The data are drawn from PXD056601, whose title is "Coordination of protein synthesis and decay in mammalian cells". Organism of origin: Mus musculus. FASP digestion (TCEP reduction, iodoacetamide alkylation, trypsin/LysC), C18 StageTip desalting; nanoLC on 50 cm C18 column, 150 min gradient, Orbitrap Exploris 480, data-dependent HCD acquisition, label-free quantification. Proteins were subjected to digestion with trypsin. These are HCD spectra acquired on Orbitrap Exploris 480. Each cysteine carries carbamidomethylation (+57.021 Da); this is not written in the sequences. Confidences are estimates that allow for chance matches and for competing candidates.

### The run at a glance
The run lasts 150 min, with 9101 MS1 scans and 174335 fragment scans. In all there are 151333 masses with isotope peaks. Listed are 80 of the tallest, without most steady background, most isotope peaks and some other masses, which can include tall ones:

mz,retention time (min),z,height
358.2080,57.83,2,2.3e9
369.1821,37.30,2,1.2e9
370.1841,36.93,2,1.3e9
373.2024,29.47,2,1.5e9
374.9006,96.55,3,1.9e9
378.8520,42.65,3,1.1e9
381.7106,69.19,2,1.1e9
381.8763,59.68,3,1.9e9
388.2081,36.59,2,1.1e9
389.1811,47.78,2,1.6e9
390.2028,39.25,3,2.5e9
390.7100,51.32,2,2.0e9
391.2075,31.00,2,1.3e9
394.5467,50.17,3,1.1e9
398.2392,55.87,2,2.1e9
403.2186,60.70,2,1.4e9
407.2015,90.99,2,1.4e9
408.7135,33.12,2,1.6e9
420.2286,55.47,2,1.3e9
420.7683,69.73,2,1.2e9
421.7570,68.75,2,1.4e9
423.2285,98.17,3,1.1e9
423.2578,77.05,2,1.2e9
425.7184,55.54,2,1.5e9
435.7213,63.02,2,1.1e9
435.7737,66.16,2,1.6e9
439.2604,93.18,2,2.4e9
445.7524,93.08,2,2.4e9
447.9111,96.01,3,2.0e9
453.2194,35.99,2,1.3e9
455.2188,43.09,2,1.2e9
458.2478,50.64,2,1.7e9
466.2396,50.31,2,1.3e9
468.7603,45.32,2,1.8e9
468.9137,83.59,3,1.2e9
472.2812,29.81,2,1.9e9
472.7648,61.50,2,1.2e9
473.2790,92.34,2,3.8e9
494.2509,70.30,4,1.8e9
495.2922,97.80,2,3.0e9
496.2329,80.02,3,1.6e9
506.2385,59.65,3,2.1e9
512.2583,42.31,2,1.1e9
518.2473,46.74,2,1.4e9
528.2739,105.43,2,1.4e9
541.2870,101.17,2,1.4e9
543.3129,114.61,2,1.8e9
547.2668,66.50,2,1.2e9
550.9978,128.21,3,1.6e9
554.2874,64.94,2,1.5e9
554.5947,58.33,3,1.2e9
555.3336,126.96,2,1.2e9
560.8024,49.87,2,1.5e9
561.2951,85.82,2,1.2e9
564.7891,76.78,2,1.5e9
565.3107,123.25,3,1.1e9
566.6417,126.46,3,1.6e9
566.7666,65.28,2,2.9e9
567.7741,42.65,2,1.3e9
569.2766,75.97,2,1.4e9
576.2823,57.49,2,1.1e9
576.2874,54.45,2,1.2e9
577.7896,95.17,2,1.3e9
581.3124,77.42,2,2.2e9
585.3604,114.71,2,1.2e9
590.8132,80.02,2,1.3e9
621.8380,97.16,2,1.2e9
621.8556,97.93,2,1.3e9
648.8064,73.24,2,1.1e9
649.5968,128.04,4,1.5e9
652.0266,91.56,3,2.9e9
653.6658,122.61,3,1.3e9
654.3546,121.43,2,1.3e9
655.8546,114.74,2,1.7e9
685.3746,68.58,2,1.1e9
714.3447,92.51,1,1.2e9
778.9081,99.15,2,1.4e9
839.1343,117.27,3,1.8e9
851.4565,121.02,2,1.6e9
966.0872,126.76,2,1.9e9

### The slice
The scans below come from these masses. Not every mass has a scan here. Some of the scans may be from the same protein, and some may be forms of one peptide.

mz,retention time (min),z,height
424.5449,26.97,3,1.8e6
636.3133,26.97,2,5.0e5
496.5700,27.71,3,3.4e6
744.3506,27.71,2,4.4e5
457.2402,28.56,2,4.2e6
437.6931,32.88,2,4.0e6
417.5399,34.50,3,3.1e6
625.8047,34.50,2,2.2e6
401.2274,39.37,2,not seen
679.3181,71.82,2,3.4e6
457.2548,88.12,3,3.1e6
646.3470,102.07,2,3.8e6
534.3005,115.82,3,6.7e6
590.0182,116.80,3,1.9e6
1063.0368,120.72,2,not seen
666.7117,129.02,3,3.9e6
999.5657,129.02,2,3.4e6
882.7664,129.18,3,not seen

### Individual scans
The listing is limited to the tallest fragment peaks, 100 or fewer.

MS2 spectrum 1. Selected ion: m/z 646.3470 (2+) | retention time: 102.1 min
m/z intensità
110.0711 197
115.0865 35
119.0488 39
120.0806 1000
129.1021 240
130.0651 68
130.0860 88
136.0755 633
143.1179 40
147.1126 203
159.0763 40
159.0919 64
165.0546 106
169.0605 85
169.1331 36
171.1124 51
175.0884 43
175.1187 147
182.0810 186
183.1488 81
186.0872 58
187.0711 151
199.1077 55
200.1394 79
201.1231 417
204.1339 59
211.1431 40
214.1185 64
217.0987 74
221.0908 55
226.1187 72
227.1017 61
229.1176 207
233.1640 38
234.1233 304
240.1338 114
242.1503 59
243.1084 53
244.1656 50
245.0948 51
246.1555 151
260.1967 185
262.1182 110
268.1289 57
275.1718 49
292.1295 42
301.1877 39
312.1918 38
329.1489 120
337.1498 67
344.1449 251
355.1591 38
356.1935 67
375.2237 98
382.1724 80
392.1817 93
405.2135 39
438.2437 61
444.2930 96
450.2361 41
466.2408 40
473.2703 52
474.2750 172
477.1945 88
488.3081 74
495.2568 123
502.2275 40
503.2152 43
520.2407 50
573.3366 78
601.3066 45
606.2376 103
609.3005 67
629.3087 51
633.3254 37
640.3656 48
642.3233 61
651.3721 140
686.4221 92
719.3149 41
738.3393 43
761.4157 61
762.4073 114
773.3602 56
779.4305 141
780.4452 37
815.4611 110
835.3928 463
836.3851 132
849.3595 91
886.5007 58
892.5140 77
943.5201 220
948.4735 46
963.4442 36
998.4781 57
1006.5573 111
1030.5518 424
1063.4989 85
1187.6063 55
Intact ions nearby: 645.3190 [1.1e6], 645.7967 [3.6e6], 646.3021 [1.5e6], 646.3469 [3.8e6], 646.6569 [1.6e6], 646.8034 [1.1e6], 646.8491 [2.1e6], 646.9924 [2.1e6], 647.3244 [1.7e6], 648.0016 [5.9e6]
Explained peaks: 129.1021: y1-H2O | 130.0860: y1-NH3 | 136.0755: Imm-Y | 147.1126: y1 | 159.0763: a2 | 169.0605: b2-H2O | 187.0711: b2 | 260.1967: y2 | 268.1289: b3-H2O | 356.1935: int NIQ | 375.2237: y3 | 382.1724: b4-H2O | 392.1817: int YLD | 405.2135: int IQY | 438.2437: y7-NH3^2+ | 488.3081: y4 | 495.2568: b5-H2O | 520.2407: int QYLD | 651.3721: y5 | 761.4157: y6-H2O | 762.4073: y6-NH3 | 779.4305: y6 | 892.5140: y7 | 1006.5573: y8
Proposed peptide: EGVNIQYLDLK (prob. 0.99)
Source protein: Nuclear pore complex protein Nup133 (Nup133, Q8R0G9)
Probably co-isolated: NFSGAELEGLVR (2+, m/z 646.34): 175.1187: y1 | 262.1182: b2 | 444.2930: y4 | 573.3366: y5 | 686.4221: y6 | 815.4611: y7 | 886.5007: y8 | 943.5201: y9 | 1030.5518: y10

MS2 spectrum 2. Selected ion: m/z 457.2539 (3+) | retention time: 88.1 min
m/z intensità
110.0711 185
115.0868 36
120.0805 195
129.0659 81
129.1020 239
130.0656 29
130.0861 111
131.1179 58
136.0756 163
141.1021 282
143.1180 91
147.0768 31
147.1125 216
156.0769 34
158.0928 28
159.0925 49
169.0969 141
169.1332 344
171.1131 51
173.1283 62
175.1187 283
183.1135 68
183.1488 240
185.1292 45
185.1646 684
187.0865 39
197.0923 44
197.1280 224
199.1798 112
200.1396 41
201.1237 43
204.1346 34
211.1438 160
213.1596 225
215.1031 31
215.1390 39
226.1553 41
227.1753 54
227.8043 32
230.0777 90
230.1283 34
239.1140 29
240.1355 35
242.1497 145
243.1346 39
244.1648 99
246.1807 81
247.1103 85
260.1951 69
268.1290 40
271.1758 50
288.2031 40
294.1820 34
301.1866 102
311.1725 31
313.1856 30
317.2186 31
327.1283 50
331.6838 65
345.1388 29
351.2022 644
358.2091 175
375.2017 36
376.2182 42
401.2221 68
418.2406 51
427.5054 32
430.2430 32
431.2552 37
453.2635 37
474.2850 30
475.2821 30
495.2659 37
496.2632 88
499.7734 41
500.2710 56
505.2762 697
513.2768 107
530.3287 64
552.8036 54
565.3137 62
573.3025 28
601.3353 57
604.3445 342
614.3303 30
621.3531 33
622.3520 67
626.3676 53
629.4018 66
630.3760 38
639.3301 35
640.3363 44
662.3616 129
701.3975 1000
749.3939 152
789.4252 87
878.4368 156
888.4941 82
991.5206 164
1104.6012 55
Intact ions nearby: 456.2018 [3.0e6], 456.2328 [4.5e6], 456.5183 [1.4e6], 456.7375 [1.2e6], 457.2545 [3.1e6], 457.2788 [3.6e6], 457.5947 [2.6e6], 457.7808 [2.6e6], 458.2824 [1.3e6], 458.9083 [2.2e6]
Explained peaks: 120.0805: Imm-F | 141.1021: a2 | 158.0928: y1-NH3 | 169.0969: b2 | 175.1187: y1 | 331.6838: y5^2+ | 375.2017: y6^2+ | 401.2221: y10^3+ | 418.2406: y3 | 496.2632: y8^2+ | 552.8036: y9^2+ | 565.3137: y4 | 601.3353: y10^2+ | 662.3616: y5 | 749.3939: y6 | 878.4368: y7 | 991.5206: y8 | 1104.6012: y9
Proposed peptide: PAPLLESPFKDR (prob. 0.99)
Source protein: AP-3 complex subunit beta-1 (Ap3b1, Q9Z1T1)

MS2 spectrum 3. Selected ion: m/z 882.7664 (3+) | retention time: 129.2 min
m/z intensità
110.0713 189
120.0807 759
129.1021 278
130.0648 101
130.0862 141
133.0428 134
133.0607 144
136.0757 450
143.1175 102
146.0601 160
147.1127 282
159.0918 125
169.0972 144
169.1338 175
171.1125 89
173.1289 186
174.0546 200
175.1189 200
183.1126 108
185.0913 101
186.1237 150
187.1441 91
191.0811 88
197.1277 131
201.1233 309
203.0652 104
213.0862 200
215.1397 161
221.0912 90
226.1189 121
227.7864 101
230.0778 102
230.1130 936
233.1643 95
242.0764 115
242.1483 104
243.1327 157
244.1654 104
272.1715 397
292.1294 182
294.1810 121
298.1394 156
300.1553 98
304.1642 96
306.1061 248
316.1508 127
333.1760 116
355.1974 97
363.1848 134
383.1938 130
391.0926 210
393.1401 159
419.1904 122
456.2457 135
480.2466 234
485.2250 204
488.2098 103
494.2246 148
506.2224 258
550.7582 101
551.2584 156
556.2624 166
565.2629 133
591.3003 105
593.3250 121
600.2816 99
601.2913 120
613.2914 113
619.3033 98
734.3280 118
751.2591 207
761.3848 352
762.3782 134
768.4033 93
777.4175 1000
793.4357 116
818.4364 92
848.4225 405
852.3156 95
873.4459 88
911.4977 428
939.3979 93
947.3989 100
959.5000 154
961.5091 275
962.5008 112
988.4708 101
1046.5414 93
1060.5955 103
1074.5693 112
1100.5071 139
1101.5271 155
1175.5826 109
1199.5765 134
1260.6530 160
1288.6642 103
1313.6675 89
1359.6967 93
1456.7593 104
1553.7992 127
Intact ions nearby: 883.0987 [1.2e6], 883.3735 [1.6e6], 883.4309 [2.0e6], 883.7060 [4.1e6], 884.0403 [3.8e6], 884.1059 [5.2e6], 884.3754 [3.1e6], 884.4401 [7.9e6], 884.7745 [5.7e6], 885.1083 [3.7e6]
Explained peaks: 120.0807: Imm-F | 129.1021: y1-H2O | 130.0862: y1-NH3 | 133.0428: Imm-C(cam) | 147.1127: y1 | 203.0652: a2 | 294.1810: int PPV | 300.1553: int GEL | 355.1974: int SPVA | 363.1848: y3 | 383.1938: int PVGE | 391.0926: b3 | 480.2466: int PPVGE | 494.2246: y4 | 565.2629: y5 | 593.3250: int PPVGEL | 751.2591: b6 | 761.3848: y7 | 768.4033: y15-H2O^2+ | 777.4175: y15^2+ | 848.4225: y8 | 852.3156: b7 | 947.3989: b8-H2O | 961.5091: y9 | 1046.5414: y20-NH3^2+ | 1074.5693: y10 | 1260.6530: y12 | 1359.6967: y13 | 1456.7593: y14 | 1553.7992: y15
Proposed peptide: DDCFNVTLQPPVGELLSPVAMSEK (prob. 0.99)
Source protein: AP-3 complex subunit beta-1 (Ap3b1, Q9Z1T1)

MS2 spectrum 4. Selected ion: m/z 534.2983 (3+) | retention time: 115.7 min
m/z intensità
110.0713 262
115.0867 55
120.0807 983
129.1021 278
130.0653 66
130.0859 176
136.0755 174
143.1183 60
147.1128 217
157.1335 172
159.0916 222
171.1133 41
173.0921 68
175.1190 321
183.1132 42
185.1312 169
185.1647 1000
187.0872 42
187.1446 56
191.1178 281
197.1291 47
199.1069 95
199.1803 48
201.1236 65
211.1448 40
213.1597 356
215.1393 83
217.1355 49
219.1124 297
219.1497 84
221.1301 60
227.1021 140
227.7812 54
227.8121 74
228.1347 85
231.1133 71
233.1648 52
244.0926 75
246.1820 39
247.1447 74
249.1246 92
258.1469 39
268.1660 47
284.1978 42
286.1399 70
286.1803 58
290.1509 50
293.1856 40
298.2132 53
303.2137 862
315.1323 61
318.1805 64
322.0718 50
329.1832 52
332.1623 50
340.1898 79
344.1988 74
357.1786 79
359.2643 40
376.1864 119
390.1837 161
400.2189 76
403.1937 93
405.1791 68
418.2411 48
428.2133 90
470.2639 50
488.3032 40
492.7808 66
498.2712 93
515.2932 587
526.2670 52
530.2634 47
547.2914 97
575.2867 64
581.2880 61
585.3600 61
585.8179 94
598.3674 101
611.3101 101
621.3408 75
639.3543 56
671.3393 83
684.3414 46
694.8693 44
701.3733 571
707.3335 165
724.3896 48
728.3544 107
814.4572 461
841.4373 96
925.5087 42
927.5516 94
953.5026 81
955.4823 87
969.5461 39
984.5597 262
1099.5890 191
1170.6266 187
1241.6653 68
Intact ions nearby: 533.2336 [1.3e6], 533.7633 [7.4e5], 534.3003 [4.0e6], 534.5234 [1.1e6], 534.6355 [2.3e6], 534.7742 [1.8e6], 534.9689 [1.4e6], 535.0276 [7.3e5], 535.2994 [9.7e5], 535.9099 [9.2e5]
Explained peaks: 120.0807: Imm-F | 143.1183: int GL-CO | 159.0916: Imm-W | 171.1133: int GL | 175.1190: y1 | 185.1647: a2 | 191.1178: int FA-CO | 213.1597: b2 | 219.1124: int FA | 219.1497: int VF-CO | 244.0926: int ADG | 247.1447: int VF | 284.1978: int GLL | 286.1399: int DGL | 290.1509: int FAA | 303.2137: y2 | 315.1323: int AADG | 318.1805: int VFA | 357.1786: int ADGL | 405.1791: int FAAD | 418.2411: y3 | 492.7808: y8^2+ | 498.2712: y4-NH3 | 515.2932: y4 | 585.8179: y10^2+ | 621.3408: y11^2+ | 684.3414: y5-NH3 | 694.8693: y12^2+ | 701.3733: y5 | 814.4572: y6 | 984.5597: y8 | 1099.5890: y9 | 1170.6266: y10 | 1241.6653: y11
Proposed peptide: IVFAADGLLWPDKR (prob. 0.99)
Source protein: Procollagen-lysine,2-oxoglutarate 5-dioxygenase 2 (Plod2, Q9R0B9)

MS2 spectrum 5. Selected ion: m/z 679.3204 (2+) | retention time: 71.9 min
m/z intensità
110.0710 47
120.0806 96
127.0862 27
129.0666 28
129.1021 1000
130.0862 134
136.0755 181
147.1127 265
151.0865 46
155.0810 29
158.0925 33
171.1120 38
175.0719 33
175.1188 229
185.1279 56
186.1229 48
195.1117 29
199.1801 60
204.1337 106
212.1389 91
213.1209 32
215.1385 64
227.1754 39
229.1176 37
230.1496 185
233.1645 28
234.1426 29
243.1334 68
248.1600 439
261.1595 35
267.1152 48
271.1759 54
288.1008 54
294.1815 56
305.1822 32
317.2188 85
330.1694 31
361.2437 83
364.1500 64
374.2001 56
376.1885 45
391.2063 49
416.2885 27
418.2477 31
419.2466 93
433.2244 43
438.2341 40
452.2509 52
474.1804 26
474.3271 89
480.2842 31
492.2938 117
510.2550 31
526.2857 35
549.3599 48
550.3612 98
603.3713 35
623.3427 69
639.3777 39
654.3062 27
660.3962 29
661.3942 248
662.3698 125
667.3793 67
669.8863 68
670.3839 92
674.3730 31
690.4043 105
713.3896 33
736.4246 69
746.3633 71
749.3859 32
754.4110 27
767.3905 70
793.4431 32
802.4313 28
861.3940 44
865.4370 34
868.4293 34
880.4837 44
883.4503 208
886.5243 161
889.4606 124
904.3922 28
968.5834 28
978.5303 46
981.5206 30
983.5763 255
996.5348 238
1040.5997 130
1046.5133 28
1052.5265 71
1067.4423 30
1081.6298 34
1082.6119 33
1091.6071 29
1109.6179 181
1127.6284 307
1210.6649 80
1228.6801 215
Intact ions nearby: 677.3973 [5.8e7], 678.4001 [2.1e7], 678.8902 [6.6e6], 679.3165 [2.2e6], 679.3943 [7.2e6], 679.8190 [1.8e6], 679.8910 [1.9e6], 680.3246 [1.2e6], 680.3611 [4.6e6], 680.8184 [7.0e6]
Explained peaks: 129.1021: y1-H2O | 130.0862: y1-NH3 | 136.0755: Imm-Y | 147.1127: y1 | 175.0719: b2 | 186.1229: y2-H2O | 204.1337: y2 | 288.1008: b3-H2O | 317.2188: y3 | 416.2885: y4 | 674.3730: y6 | 802.4313: y7 | 889.4606: y8 | 1052.5265: y9
Proposed peptide: SSMYSQEEVLGK (prob. 0.90)
Source protein: Nuclear pore complex protein Nup133 (Nup133, Q8R0G9)

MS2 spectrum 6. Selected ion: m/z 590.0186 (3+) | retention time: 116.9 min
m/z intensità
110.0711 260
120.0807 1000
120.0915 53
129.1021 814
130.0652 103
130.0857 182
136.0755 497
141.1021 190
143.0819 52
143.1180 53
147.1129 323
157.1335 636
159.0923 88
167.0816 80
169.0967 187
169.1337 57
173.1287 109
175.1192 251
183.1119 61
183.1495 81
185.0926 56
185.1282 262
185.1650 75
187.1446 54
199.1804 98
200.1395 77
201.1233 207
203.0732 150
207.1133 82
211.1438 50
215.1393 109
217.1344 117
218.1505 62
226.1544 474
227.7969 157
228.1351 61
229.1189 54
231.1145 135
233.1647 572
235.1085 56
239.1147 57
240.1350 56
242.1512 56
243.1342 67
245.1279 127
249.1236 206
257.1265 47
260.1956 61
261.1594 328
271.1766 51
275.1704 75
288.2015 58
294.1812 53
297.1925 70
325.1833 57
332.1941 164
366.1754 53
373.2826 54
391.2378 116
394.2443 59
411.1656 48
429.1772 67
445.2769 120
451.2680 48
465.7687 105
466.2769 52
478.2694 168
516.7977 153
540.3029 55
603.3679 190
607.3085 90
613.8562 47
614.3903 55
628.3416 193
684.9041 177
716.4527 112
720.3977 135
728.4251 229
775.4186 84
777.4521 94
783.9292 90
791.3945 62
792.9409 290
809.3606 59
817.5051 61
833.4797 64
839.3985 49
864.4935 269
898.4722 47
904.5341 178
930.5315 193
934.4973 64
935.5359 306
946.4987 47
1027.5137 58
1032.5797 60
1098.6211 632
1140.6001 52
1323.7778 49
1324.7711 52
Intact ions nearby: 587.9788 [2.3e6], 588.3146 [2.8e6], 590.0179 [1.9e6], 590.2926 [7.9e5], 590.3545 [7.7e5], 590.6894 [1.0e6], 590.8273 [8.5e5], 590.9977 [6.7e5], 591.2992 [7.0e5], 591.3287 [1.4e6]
Explained peaks: 120.0807: Imm-F | 129.1021: y1-H2O | 130.0857: y1-NH3 | 147.1129: y1 | 233.1647: a2 | 261.1594: b2 | 294.1812: y2 | 297.1925: int APK | 391.2378: y3 | 394.2443: int APKP | 445.2769: b4 | 465.7687: y8^2+ | 478.2694: y4 | 540.3029: int PLLES | 607.3085: y5 | 613.8562: y11^2+ | 720.3977: y6 | 833.4797: y7 | 930.5315: y8 | 1098.6211: y10 | 1323.7778: y12 | 1324.7711: y12 iso1
Proposed peptide: IFLAPKPAPLLESPFK (prob. 0.99)
Source protein: AP-3 complex subunit beta-1 (Ap3b1, Q9Z1T1)

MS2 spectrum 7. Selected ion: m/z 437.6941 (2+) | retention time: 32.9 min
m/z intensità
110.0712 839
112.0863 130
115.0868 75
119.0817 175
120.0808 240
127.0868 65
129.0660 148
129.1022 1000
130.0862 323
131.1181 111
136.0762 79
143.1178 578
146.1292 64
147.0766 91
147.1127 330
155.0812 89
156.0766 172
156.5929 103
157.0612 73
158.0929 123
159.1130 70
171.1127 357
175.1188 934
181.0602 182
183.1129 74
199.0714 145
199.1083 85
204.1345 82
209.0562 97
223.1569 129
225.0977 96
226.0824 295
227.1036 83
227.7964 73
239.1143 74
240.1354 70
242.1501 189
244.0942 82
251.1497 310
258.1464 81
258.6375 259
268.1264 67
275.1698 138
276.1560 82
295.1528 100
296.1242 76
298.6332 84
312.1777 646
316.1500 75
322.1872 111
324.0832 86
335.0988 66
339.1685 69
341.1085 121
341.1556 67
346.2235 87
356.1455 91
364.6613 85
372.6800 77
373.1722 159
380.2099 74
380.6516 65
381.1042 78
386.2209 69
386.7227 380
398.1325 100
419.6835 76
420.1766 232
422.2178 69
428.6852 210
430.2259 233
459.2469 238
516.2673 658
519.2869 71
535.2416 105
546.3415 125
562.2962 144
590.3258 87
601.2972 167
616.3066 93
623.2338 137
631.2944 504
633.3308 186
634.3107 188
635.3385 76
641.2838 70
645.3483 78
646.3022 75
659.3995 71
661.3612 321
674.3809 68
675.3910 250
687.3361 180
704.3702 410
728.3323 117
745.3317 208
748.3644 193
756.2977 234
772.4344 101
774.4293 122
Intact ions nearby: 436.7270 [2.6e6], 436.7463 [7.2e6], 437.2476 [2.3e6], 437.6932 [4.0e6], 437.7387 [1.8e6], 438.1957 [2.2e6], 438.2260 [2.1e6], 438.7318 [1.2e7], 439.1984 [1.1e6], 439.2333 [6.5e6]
Explained peaks: 110.0712: Imm-H | 112.0863: Imm-R-NH3 | 120.0808: Imm-F | 158.0929: y1-NH3 | 175.1188: y1 | 226.0824: b2-H2O | 244.0942: b2 | 258.6375: y4^2+ | 295.1528: y2-NH3 | 312.1777: y2 | 316.1500: y5^2+ | 341.1085: b3-H2O | 364.6613: y6-NH3^2+ | 373.1722: y6^2+ | 398.1325: b4-H2O | 428.6852: p-H2O^2+ | 459.2469: y3 | 516.2673: y4 | 631.2944: y5 | 745.3317: y6
Proposed peptide: ENDGFHR (prob. 0.99)
Source protein: Procollagen-lysine,2-oxoglutarate 5-dioxygenase 2 (Plod2, Q9R0B9)

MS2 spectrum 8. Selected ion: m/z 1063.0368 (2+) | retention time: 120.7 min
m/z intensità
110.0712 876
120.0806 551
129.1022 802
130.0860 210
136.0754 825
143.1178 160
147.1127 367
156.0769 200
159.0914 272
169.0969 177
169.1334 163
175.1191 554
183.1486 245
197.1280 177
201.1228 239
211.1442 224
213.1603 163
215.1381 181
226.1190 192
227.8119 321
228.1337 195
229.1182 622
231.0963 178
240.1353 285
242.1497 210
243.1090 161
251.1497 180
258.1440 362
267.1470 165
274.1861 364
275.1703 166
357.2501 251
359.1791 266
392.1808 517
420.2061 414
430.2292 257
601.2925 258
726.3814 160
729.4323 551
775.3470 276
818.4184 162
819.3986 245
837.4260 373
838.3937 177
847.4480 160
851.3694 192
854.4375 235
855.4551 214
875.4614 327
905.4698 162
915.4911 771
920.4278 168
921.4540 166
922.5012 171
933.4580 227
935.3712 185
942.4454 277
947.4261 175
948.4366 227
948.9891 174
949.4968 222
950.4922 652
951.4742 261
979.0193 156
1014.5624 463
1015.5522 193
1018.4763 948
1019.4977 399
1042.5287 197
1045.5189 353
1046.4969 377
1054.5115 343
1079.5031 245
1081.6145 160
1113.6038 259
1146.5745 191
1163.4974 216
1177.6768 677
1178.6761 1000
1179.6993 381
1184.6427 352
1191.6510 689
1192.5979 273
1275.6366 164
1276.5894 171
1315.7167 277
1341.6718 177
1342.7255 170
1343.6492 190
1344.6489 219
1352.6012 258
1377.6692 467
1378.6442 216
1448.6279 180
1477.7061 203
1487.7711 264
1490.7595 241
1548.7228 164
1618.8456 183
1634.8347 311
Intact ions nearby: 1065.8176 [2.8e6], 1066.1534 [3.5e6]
Explained peaks: 110.0712: Imm-H | 120.0806: Imm-F | 136.0754: Imm-Y | 175.1191: y1 | 201.1228: a2 | 229.1182: b2 | 392.1808: b3 | 726.3814: y5 | 947.4261: b8 | 948.9891: y15^2+ | 949.4968: y15^2+ iso1 | 1054.5115: p-NH3^2+ | 1081.6145: y8 | 1178.6761: y9 | 1315.7167: y10 | 1487.7711: y12 | 1634.8347: y13
Proposed peptide: VEYVFGDHPLIQ[+0.9840]FQYIR (prob. 0.70); else VEYVFGDHPLIQFQ[+0.9840]YIR (prob. 0.10)
The fragments leave the site open.
Source protein: Phosphatidylinositol 4,5-bisphosphate 3-kinase catalytic subunit beta isoform (Pik3cb, Q8BTI9), if the peptide is right

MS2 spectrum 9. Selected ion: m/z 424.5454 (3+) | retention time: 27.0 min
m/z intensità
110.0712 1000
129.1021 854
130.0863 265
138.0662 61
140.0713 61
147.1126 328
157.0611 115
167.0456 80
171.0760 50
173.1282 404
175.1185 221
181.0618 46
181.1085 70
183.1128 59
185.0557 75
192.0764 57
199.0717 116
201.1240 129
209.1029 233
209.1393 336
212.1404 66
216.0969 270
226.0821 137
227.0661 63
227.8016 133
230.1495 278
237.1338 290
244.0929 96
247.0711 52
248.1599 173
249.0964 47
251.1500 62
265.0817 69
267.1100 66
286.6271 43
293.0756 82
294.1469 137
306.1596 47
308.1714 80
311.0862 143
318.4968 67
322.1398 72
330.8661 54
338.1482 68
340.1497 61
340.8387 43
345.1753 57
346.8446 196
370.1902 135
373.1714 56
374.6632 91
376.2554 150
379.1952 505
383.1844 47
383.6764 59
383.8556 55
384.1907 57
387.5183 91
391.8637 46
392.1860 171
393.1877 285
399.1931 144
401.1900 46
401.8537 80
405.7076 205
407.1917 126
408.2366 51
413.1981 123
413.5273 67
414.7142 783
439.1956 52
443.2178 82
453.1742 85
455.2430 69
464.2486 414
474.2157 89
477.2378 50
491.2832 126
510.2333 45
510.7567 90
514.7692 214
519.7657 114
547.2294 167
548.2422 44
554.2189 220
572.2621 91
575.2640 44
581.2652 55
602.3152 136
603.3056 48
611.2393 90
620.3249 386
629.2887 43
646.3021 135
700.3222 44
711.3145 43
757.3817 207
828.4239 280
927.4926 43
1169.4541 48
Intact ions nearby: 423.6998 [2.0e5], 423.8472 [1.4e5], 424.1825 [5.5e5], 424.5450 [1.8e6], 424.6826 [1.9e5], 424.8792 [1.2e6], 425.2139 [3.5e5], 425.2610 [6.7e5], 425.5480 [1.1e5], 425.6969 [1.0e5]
Explained peaks: 110.0712: Imm-H | 129.1021: y1-H2O | 130.0863: y1-NH3 | 147.1126: y1 | 173.1282: int TV-CO | 181.1085: int AH-CO | 183.1128: int TV-H2O | 201.1240: int TV | 209.1029: int AH | 216.0969: a2 | 226.0821: b2-H2O | 227.0661: b2-NH3 | 230.1495: y2-H2O | 244.0929: b2 | 248.1599: y2 | 249.0964: int HE-H2O | 267.1100: int HE | 308.1714: int VAH | 338.1482: int AHE | 345.1753: int DKT | 370.1902: y6-H2O^2+ | 373.1714: int EDK | 376.2554: y3 | 379.1952: y6^2+ | 405.7076: y7-H2O^2+ | 414.7142: y7^2+ | 453.1742: int AHED | 455.2430: y8-H2O^2+ | 464.2486: y8^2+ | 474.2157: int EDKT | 491.2832: y4 | 510.2333: int HEDK | 514.7692: y9^2+ | 602.3152: y5-H2O | 620.3249: y5 | 757.3817: y6 | 828.4239: y7 | 927.4926: y8
Proposed peptide: NETVAHEDKTK (prob. 0.99)
Source protein: Nuclear pore complex protein Nup133 (Nup133, Q8R0G9)

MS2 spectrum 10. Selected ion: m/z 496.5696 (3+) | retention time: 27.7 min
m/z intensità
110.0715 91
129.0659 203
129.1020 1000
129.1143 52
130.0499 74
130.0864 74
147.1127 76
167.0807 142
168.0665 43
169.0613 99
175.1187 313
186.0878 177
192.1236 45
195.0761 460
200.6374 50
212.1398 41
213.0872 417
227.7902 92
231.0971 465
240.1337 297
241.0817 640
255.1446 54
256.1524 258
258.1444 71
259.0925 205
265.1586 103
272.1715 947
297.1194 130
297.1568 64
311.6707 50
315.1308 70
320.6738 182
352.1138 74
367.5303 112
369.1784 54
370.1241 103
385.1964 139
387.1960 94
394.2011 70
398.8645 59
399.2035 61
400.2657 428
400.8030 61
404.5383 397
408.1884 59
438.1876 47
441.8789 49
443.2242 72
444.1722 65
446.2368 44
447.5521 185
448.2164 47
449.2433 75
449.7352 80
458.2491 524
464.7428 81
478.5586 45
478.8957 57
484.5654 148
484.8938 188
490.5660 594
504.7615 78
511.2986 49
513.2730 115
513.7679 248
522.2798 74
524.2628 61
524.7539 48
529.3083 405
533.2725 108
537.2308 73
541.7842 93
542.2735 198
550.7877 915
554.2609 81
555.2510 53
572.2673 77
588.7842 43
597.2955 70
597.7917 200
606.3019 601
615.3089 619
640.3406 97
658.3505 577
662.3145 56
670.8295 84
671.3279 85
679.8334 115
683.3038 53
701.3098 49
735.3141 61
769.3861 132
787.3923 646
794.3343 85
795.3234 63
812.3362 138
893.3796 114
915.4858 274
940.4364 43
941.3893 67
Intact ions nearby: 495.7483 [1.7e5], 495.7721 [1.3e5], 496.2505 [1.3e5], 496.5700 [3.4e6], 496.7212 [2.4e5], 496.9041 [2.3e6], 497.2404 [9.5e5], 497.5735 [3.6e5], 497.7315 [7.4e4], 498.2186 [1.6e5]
Explained peaks: 129.1143: Imm-R | 175.1187: y1 | 186.0878: int GQ | 192.1236: y3-NH3^2+ | 200.6374: y3^2+ | 231.0971: a2 | 240.1337: int KE-H2O | 241.0817: b2-H2O | 255.1446: y2-NH3 | 256.1524: y4-H2O^2+ | 258.1444: int KE | 259.0925: b2 | 265.1586: y4^2+ | 272.1715: y2 | 297.1194: int EGQ-H2O | 315.1308: int EGQ | 320.6738: y5-H2O^2+ | 367.5303: y9^3+ | 370.1241: b3-H2O | 385.1964: y6-H2O^2+ | 394.2011: y6^2+ | 400.2657: y3 | 443.2242: int EGQK | 444.1722: int EEGQ | 449.2433: y7-H2O^2+ | 449.7352: y7-NH3^2+ | 458.2491: y7^2+ | 490.5660: p-H2O^3+ | 511.2986: y4-H2O | 513.2730: y8-H2O^2+ | 513.7679: y8-NH3^2+ | 522.2798: y8^2+ | 529.3083: y4 | 541.7842: y9-H2O^2+ | 542.2735: y9-NH3^2+ | 550.7877: y9^2+ | 606.3019: y10-H2O^2+ | 615.3089: y10^2+ | 640.3406: y5-H2O | 658.3505: y5 | 670.8295: y11-H2O^2+ | 671.3279: y11-H2O^2+ iso1 | 679.8334: y11^2+ | 683.3038: b6-H2O | 701.3098: b6 | 769.3861: y6-H2O | 787.3923: y6 | 812.3362: b7-H2O | 915.4858: y7 | 941.3893: b8-H2O
Proposed peptide: EEEGQKEEEKPR (prob. 0.99)
Source protein: PC4 and SFRS1-interacting protein (Psip1, Q99JF8)

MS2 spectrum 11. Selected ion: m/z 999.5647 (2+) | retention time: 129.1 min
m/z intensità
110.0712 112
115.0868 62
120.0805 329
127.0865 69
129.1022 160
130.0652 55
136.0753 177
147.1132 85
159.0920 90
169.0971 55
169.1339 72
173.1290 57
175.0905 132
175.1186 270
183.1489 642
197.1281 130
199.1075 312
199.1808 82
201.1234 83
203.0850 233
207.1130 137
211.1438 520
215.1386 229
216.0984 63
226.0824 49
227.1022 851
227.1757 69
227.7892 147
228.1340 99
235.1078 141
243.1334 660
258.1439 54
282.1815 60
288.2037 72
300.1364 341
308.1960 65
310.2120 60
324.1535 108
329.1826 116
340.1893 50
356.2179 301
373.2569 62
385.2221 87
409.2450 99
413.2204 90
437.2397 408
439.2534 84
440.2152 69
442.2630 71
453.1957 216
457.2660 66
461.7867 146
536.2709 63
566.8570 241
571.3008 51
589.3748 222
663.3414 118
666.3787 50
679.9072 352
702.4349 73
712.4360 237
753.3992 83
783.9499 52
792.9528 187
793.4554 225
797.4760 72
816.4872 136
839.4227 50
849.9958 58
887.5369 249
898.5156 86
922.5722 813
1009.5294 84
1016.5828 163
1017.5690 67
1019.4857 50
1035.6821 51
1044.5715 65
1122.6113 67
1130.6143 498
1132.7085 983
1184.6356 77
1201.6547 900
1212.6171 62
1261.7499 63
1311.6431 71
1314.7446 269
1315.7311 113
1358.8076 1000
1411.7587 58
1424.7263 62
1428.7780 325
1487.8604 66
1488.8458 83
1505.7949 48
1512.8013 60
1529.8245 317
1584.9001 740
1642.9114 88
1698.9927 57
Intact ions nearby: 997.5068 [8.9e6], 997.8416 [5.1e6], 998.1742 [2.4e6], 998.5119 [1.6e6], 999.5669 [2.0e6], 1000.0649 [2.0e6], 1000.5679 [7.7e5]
Explained peaks: 175.1186: y1 | 215.1386: a2 | 243.1334: b2 | 288.2037: y2 | 329.1826: int LTN | 356.2179: b3 | 442.2630: int ILTN | 457.2660: int EILT | 666.3787: b6-H2O | 797.4760: b7 | 816.4872: y7 | 887.5369: y8 | 1016.5828: y9 | 1130.6143: y10 | 1184.6356: y11-NH3 | 1201.6547: y11 | 1314.7446: y12 | 1411.7587: y13-NH3 | 1428.7780: y13 | 1512.8013: y14-NH3 | 1529.8245: y14 | 1642.9114: y15
Proposed peptide: LEILTNLANEANISTLLR (prob. 0.99)
Source protein: AP-3 complex subunit beta-1 (Ap3b1, Q9Z1T1)

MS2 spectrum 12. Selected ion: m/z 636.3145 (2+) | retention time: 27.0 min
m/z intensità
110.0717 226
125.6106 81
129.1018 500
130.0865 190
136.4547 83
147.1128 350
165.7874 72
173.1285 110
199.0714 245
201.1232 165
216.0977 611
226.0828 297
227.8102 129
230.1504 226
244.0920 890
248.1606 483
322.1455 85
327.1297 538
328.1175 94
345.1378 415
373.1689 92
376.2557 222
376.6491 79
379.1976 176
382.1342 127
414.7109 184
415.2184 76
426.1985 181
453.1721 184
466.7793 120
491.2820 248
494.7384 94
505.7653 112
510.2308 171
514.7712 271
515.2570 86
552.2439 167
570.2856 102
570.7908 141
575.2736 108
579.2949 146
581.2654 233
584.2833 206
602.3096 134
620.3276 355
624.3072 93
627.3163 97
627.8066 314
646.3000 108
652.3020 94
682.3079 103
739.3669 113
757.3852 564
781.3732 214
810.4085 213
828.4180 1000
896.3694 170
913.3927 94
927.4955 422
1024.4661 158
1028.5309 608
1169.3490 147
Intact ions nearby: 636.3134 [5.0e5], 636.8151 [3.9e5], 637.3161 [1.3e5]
Same neutral mass as scan 9, in a different charge state and at about the same time. Recurring here: that scan's y4, y5, y6, y6^2+, y7, y7^2+, y8 and y9^2+.
Explained peaks: 110.0717: Imm-H | 129.1018: y1-H2O | 130.0865: y1-NH3 | 147.1128: y1 | 173.1285: int TV-CO | 201.1232: int TV | 216.0977: a2 | 226.0828: b2-H2O | 230.1504: y2-H2O | 244.0920: b2 | 248.1606: y2 | 327.1297: b3-H2O | 328.1175: b3-NH3 | 345.1378: b3 | 373.1689: int EDK | 376.2557: y3 | 379.1976: y6^2+ | 382.1342: int HED | 414.7109: y7^2+ | 426.1985: b4-H2O | 453.1721: int AHED | 491.2820: y4 | 505.7653: y9-H2O^2+ | 510.2308: int HEDK | 514.7712: y9^2+ | 570.2856: y10-H2O^2+ | 570.7908: y10-NH3^2+ | 579.2949: y10^2+ | 602.3096: y5-H2O | 620.3276: y5 | 624.3072: a6 | 627.3163: p-H2O^2+ | 627.8066: p-NH3^2+ | 652.3020: b6 | 739.3669: y6-H2O | 757.3852: y6 | 810.4085: y7-H2O | 828.4180: y7 | 896.3694: b8 | 927.4955: y8 | 1024.4661: b9 | 1028.5309: y9
Proposed peptide: NETVAHEDKTK (prob. 0.99)
Source protein: Nuclear pore complex protein Nup133 (Nup133, Q8R0G9)

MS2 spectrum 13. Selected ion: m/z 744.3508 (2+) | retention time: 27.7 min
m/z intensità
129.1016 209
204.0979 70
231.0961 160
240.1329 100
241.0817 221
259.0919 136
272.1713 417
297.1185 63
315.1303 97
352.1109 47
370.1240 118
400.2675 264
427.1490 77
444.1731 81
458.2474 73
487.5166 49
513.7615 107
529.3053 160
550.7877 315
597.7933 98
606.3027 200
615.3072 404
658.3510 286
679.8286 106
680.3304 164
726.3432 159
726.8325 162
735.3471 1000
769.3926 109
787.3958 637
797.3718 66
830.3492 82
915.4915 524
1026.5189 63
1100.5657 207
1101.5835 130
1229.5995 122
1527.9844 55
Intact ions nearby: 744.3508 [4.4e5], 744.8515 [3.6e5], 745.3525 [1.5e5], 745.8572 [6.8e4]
Same neutral mass as scan 10, at another charge and at about the same time. The peaks in common include that scan's y4, y5, y6, y7, y7^2+, y9^2+, y10^2+ and y11^2+.
Explained peaks: 231.0961: a2 | 241.0817: b2-H2O | 259.0919: b2 | 272.1713: y2 | 297.1185: int EGQ-H2O | 315.1303: int EGQ | 370.1240: b3-H2O | 400.2675: y3 | 427.1490: b4-H2O | 444.1731: int EEGQ | 458.2474: y7^2+ | 513.7615: y8-NH3^2+ | 529.3053: y4 | 550.7877: y9^2+ | 606.3027: y10-H2O^2+ | 615.3072: y10^2+ | 658.3510: y5 | 679.8286: y11^2+ | 680.3304: y11^2+ iso1 | 735.3471: p-H2O^2+ | 787.3958: y6 | 830.3492: b7 | 915.4915: y7 | 1026.5189: y8-NH3 | 1100.5657: y9 | 1229.5995: y10
Proposed peptide: EEEGQKEEEKPR (prob. 0.99)
Source protein: PC4 and SFRS1-interacting protein (Psip1, Q99JF8)

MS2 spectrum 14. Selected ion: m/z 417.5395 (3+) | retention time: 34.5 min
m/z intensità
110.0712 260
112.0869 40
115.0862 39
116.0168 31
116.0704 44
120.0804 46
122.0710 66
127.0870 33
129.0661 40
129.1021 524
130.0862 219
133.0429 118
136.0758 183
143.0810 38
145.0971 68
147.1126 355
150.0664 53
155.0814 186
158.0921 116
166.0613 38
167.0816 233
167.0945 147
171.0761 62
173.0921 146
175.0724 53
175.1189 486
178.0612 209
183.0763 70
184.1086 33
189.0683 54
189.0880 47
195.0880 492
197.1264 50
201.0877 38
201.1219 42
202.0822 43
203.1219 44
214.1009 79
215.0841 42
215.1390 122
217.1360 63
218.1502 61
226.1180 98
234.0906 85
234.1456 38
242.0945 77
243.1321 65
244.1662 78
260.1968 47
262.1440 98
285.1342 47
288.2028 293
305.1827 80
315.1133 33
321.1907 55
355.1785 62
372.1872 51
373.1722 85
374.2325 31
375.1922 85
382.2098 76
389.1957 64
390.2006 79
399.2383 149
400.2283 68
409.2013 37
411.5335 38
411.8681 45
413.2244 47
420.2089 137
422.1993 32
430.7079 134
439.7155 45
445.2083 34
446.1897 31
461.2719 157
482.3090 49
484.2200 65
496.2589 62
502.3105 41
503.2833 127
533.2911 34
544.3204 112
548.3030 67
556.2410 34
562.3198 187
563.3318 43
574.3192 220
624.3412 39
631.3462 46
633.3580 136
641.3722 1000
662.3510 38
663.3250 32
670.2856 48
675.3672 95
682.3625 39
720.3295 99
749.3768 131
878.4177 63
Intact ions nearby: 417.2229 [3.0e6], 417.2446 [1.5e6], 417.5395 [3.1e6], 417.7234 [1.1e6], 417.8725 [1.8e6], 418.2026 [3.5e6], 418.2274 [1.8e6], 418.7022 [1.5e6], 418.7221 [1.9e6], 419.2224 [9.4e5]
Explained peaks: 129.1021: y1-H2O | 130.0862: y1-NH3 | 147.1126: y1 | 201.1219: y2-NH3 | 218.1502: y2 | 242.0945: b2-H2O | 305.1827: y3 | 355.1785: b3-H2O | 375.1922: y7^2+ | 411.5335: p-H2O^3+ | 411.8681: p-NH3^3+ | 420.2089: y4 | 430.7079: y8-H2O^2+ | 439.7155: y8^2+ | 484.2200: b4-H2O | 496.2589: y9^2+ | 548.3030: y5 | 662.3510: y6 | 749.3768: y7 | 878.4177: y8
Proposed peptide: QMLESNKDSAK (prob. 0.99)
Source protein: AP-3 complex subunit beta-1 (Ap3b1, Q9Z1T1)
Probably co-isolated: EAATSNLK (2+, m/z 417.22): 201.0877: b2 | 260.1968: y2 | 373.1722: b4 | 461.2719: y4 | 562.3198: y5 | 633.3580: y6

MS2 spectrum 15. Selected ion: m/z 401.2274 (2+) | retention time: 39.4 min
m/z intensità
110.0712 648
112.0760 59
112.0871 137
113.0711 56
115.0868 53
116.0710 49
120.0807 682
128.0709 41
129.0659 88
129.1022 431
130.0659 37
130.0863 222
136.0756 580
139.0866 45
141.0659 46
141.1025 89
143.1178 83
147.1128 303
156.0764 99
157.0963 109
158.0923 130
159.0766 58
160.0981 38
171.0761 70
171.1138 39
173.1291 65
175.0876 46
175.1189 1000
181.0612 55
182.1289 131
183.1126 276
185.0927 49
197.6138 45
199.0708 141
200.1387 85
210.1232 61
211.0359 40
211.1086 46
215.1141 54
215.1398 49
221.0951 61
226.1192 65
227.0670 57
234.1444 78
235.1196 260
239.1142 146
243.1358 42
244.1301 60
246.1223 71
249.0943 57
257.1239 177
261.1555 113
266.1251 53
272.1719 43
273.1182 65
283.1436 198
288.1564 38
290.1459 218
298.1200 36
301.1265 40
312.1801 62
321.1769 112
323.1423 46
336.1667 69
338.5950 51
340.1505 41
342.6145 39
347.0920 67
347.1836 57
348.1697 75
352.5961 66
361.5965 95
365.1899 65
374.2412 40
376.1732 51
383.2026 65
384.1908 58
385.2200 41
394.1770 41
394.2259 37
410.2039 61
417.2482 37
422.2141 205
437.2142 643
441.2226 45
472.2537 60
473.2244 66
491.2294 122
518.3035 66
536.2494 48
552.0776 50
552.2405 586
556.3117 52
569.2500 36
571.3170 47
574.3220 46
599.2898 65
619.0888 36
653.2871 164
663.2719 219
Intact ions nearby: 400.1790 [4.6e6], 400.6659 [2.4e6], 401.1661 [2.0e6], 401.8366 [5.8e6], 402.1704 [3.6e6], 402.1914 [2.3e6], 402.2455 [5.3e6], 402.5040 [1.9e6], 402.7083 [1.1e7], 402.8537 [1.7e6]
Explained peaks: 129.1022: y1-H2O | 130.0863: y1-NH3 | 147.1128: y1 | 200.1387: a2 | 210.1232: b2-H2O | 211.1086: b2-NH3 | 244.1301: y2-NH3 | 261.1555: y2 | 340.1505: b3-NH3 | 374.2412: y3 | 410.2039: b4-H2O | 556.3117: y5-H2O | 574.3220: y5
Proposed peptide: QVEALNK (prob. 0.90)
Source protein: Phosphatidylinositol 4,5-bisphosphate 3-kinase catalytic subunit beta isoform (Pik3cb, Q8BTI9)

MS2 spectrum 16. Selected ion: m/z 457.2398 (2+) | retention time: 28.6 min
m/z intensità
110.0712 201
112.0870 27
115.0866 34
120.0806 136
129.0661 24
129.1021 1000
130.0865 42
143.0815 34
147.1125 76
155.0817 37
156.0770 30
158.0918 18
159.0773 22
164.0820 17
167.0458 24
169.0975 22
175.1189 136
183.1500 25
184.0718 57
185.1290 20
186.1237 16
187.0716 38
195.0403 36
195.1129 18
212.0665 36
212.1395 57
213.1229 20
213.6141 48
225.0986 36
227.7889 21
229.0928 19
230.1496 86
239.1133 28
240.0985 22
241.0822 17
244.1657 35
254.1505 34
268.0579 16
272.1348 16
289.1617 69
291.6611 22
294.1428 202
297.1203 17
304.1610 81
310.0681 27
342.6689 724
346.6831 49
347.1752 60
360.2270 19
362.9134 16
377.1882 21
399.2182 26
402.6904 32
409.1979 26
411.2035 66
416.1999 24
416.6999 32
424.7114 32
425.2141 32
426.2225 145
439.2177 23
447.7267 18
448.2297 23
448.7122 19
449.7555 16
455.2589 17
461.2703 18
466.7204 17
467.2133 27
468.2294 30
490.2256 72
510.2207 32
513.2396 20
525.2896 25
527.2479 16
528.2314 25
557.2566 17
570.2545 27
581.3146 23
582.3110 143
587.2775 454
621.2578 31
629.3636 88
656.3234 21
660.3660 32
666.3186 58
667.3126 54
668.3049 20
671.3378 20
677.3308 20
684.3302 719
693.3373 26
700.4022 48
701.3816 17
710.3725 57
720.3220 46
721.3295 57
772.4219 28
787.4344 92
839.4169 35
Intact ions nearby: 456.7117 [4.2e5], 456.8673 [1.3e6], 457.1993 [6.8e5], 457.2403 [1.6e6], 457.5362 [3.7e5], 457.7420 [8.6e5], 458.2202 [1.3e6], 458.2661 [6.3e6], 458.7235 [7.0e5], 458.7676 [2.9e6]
Explained peaks: 112.0870: Imm-R-NH3 | 158.0918: y1-NH3 | 175.1189: y1 | 212.1395: b2-H2O | 213.1229: b2-NH3 | 230.1496: b2 | 294.1428: y5^2+ | 304.1610: y2 | 342.6689: y6^2+ | 448.2297: p-H2O^2+ | 490.2256: y4 | 510.2207: int PPGEE | 570.2545: y5-NH3 | 587.2775: y5 | 666.3186: y6-H2O | 684.3302: y6
Proposed peptide: TKPPGEER (prob. 0.98)
Source protein: PC4 and SFRS1-interacting protein (Psip1, Q99JF8)
Probably co-isolated: NNDGEEQGVHNR (3+, m/z 456.87): 229.0928: b2 | 289.1617: y2 | 426.2225: y3 | 525.2896: y4 | 582.3110: y5 | 710.3725: y6 | 839.4169: y7

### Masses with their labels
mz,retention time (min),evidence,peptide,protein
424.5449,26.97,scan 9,NETVAHEDKTK,Nup133
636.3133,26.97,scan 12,NETVAHEDKTK,Nup133
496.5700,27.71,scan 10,EEEGQKEEEKPR,Psip1
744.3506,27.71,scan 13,EEEGQKEEEKPR,Psip1
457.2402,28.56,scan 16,TKPPGEER,Psip1
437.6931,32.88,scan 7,ENDGFHR,Plod2
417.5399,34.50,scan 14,QMLESNKDSAK,Ap3b1
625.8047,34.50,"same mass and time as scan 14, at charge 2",QMLESNKDSAK,Ap3b1
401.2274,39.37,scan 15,QVEALNK,Pik3cb
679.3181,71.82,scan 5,SSMYSQEEVLGK,Nup133
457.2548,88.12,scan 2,PAPLLESPFKDR,Ap3b1
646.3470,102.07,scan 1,EGVNIQYLDLK,Nup133
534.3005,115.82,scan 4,IVFAADGLLWPDKR,Plod2
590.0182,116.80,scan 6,IFLAPKPAPLLESPFK,Ap3b1
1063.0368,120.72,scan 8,VEYVFGDHPLIQ[+0.9840]FQYIR (uncertain),"Pik3cb, if the peptide is right"
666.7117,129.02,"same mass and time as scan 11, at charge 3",LEILTNLANEANISTLLR,Ap3b1
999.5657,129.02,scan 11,LEILTNLANEANISTLLR,Ap3b1
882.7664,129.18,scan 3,DDCFNVTLQPPVGELLSPVAMSEK,Ap3b1

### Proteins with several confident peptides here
- Scans 1, 5, 9 and 12: 3 peptides of Nuclear pore complex protein Nup133 (Nup133, Q8R0G9). These scans cover residues 335-345, 509-519 and 746-757 of its 1155 residues.
- Scans 2, 3, 6, 11 and 14: 5 peptides of AP-3 complex subunit beta-1 (Ap3b1, Q9Z1T1). These scans cover residues 49-59, 391-408, 598-615 and 979-1002 of its 1105 residues.
- Scans 4 and 7: 2 peptides of Procollagen-lysine,2-oxoglutarate 5-dioxygenase 2 (Plod2, Q9R0B9). These scans cover residues 48-54 and 136-149 of its 737 residues.
- Scans 10, 13 and 16: 2 peptides of PC4 and SFRS1-interacting protein (Psip1, Q99JF8). These scans cover residues 233-244 and 508-515 of its 528 residues.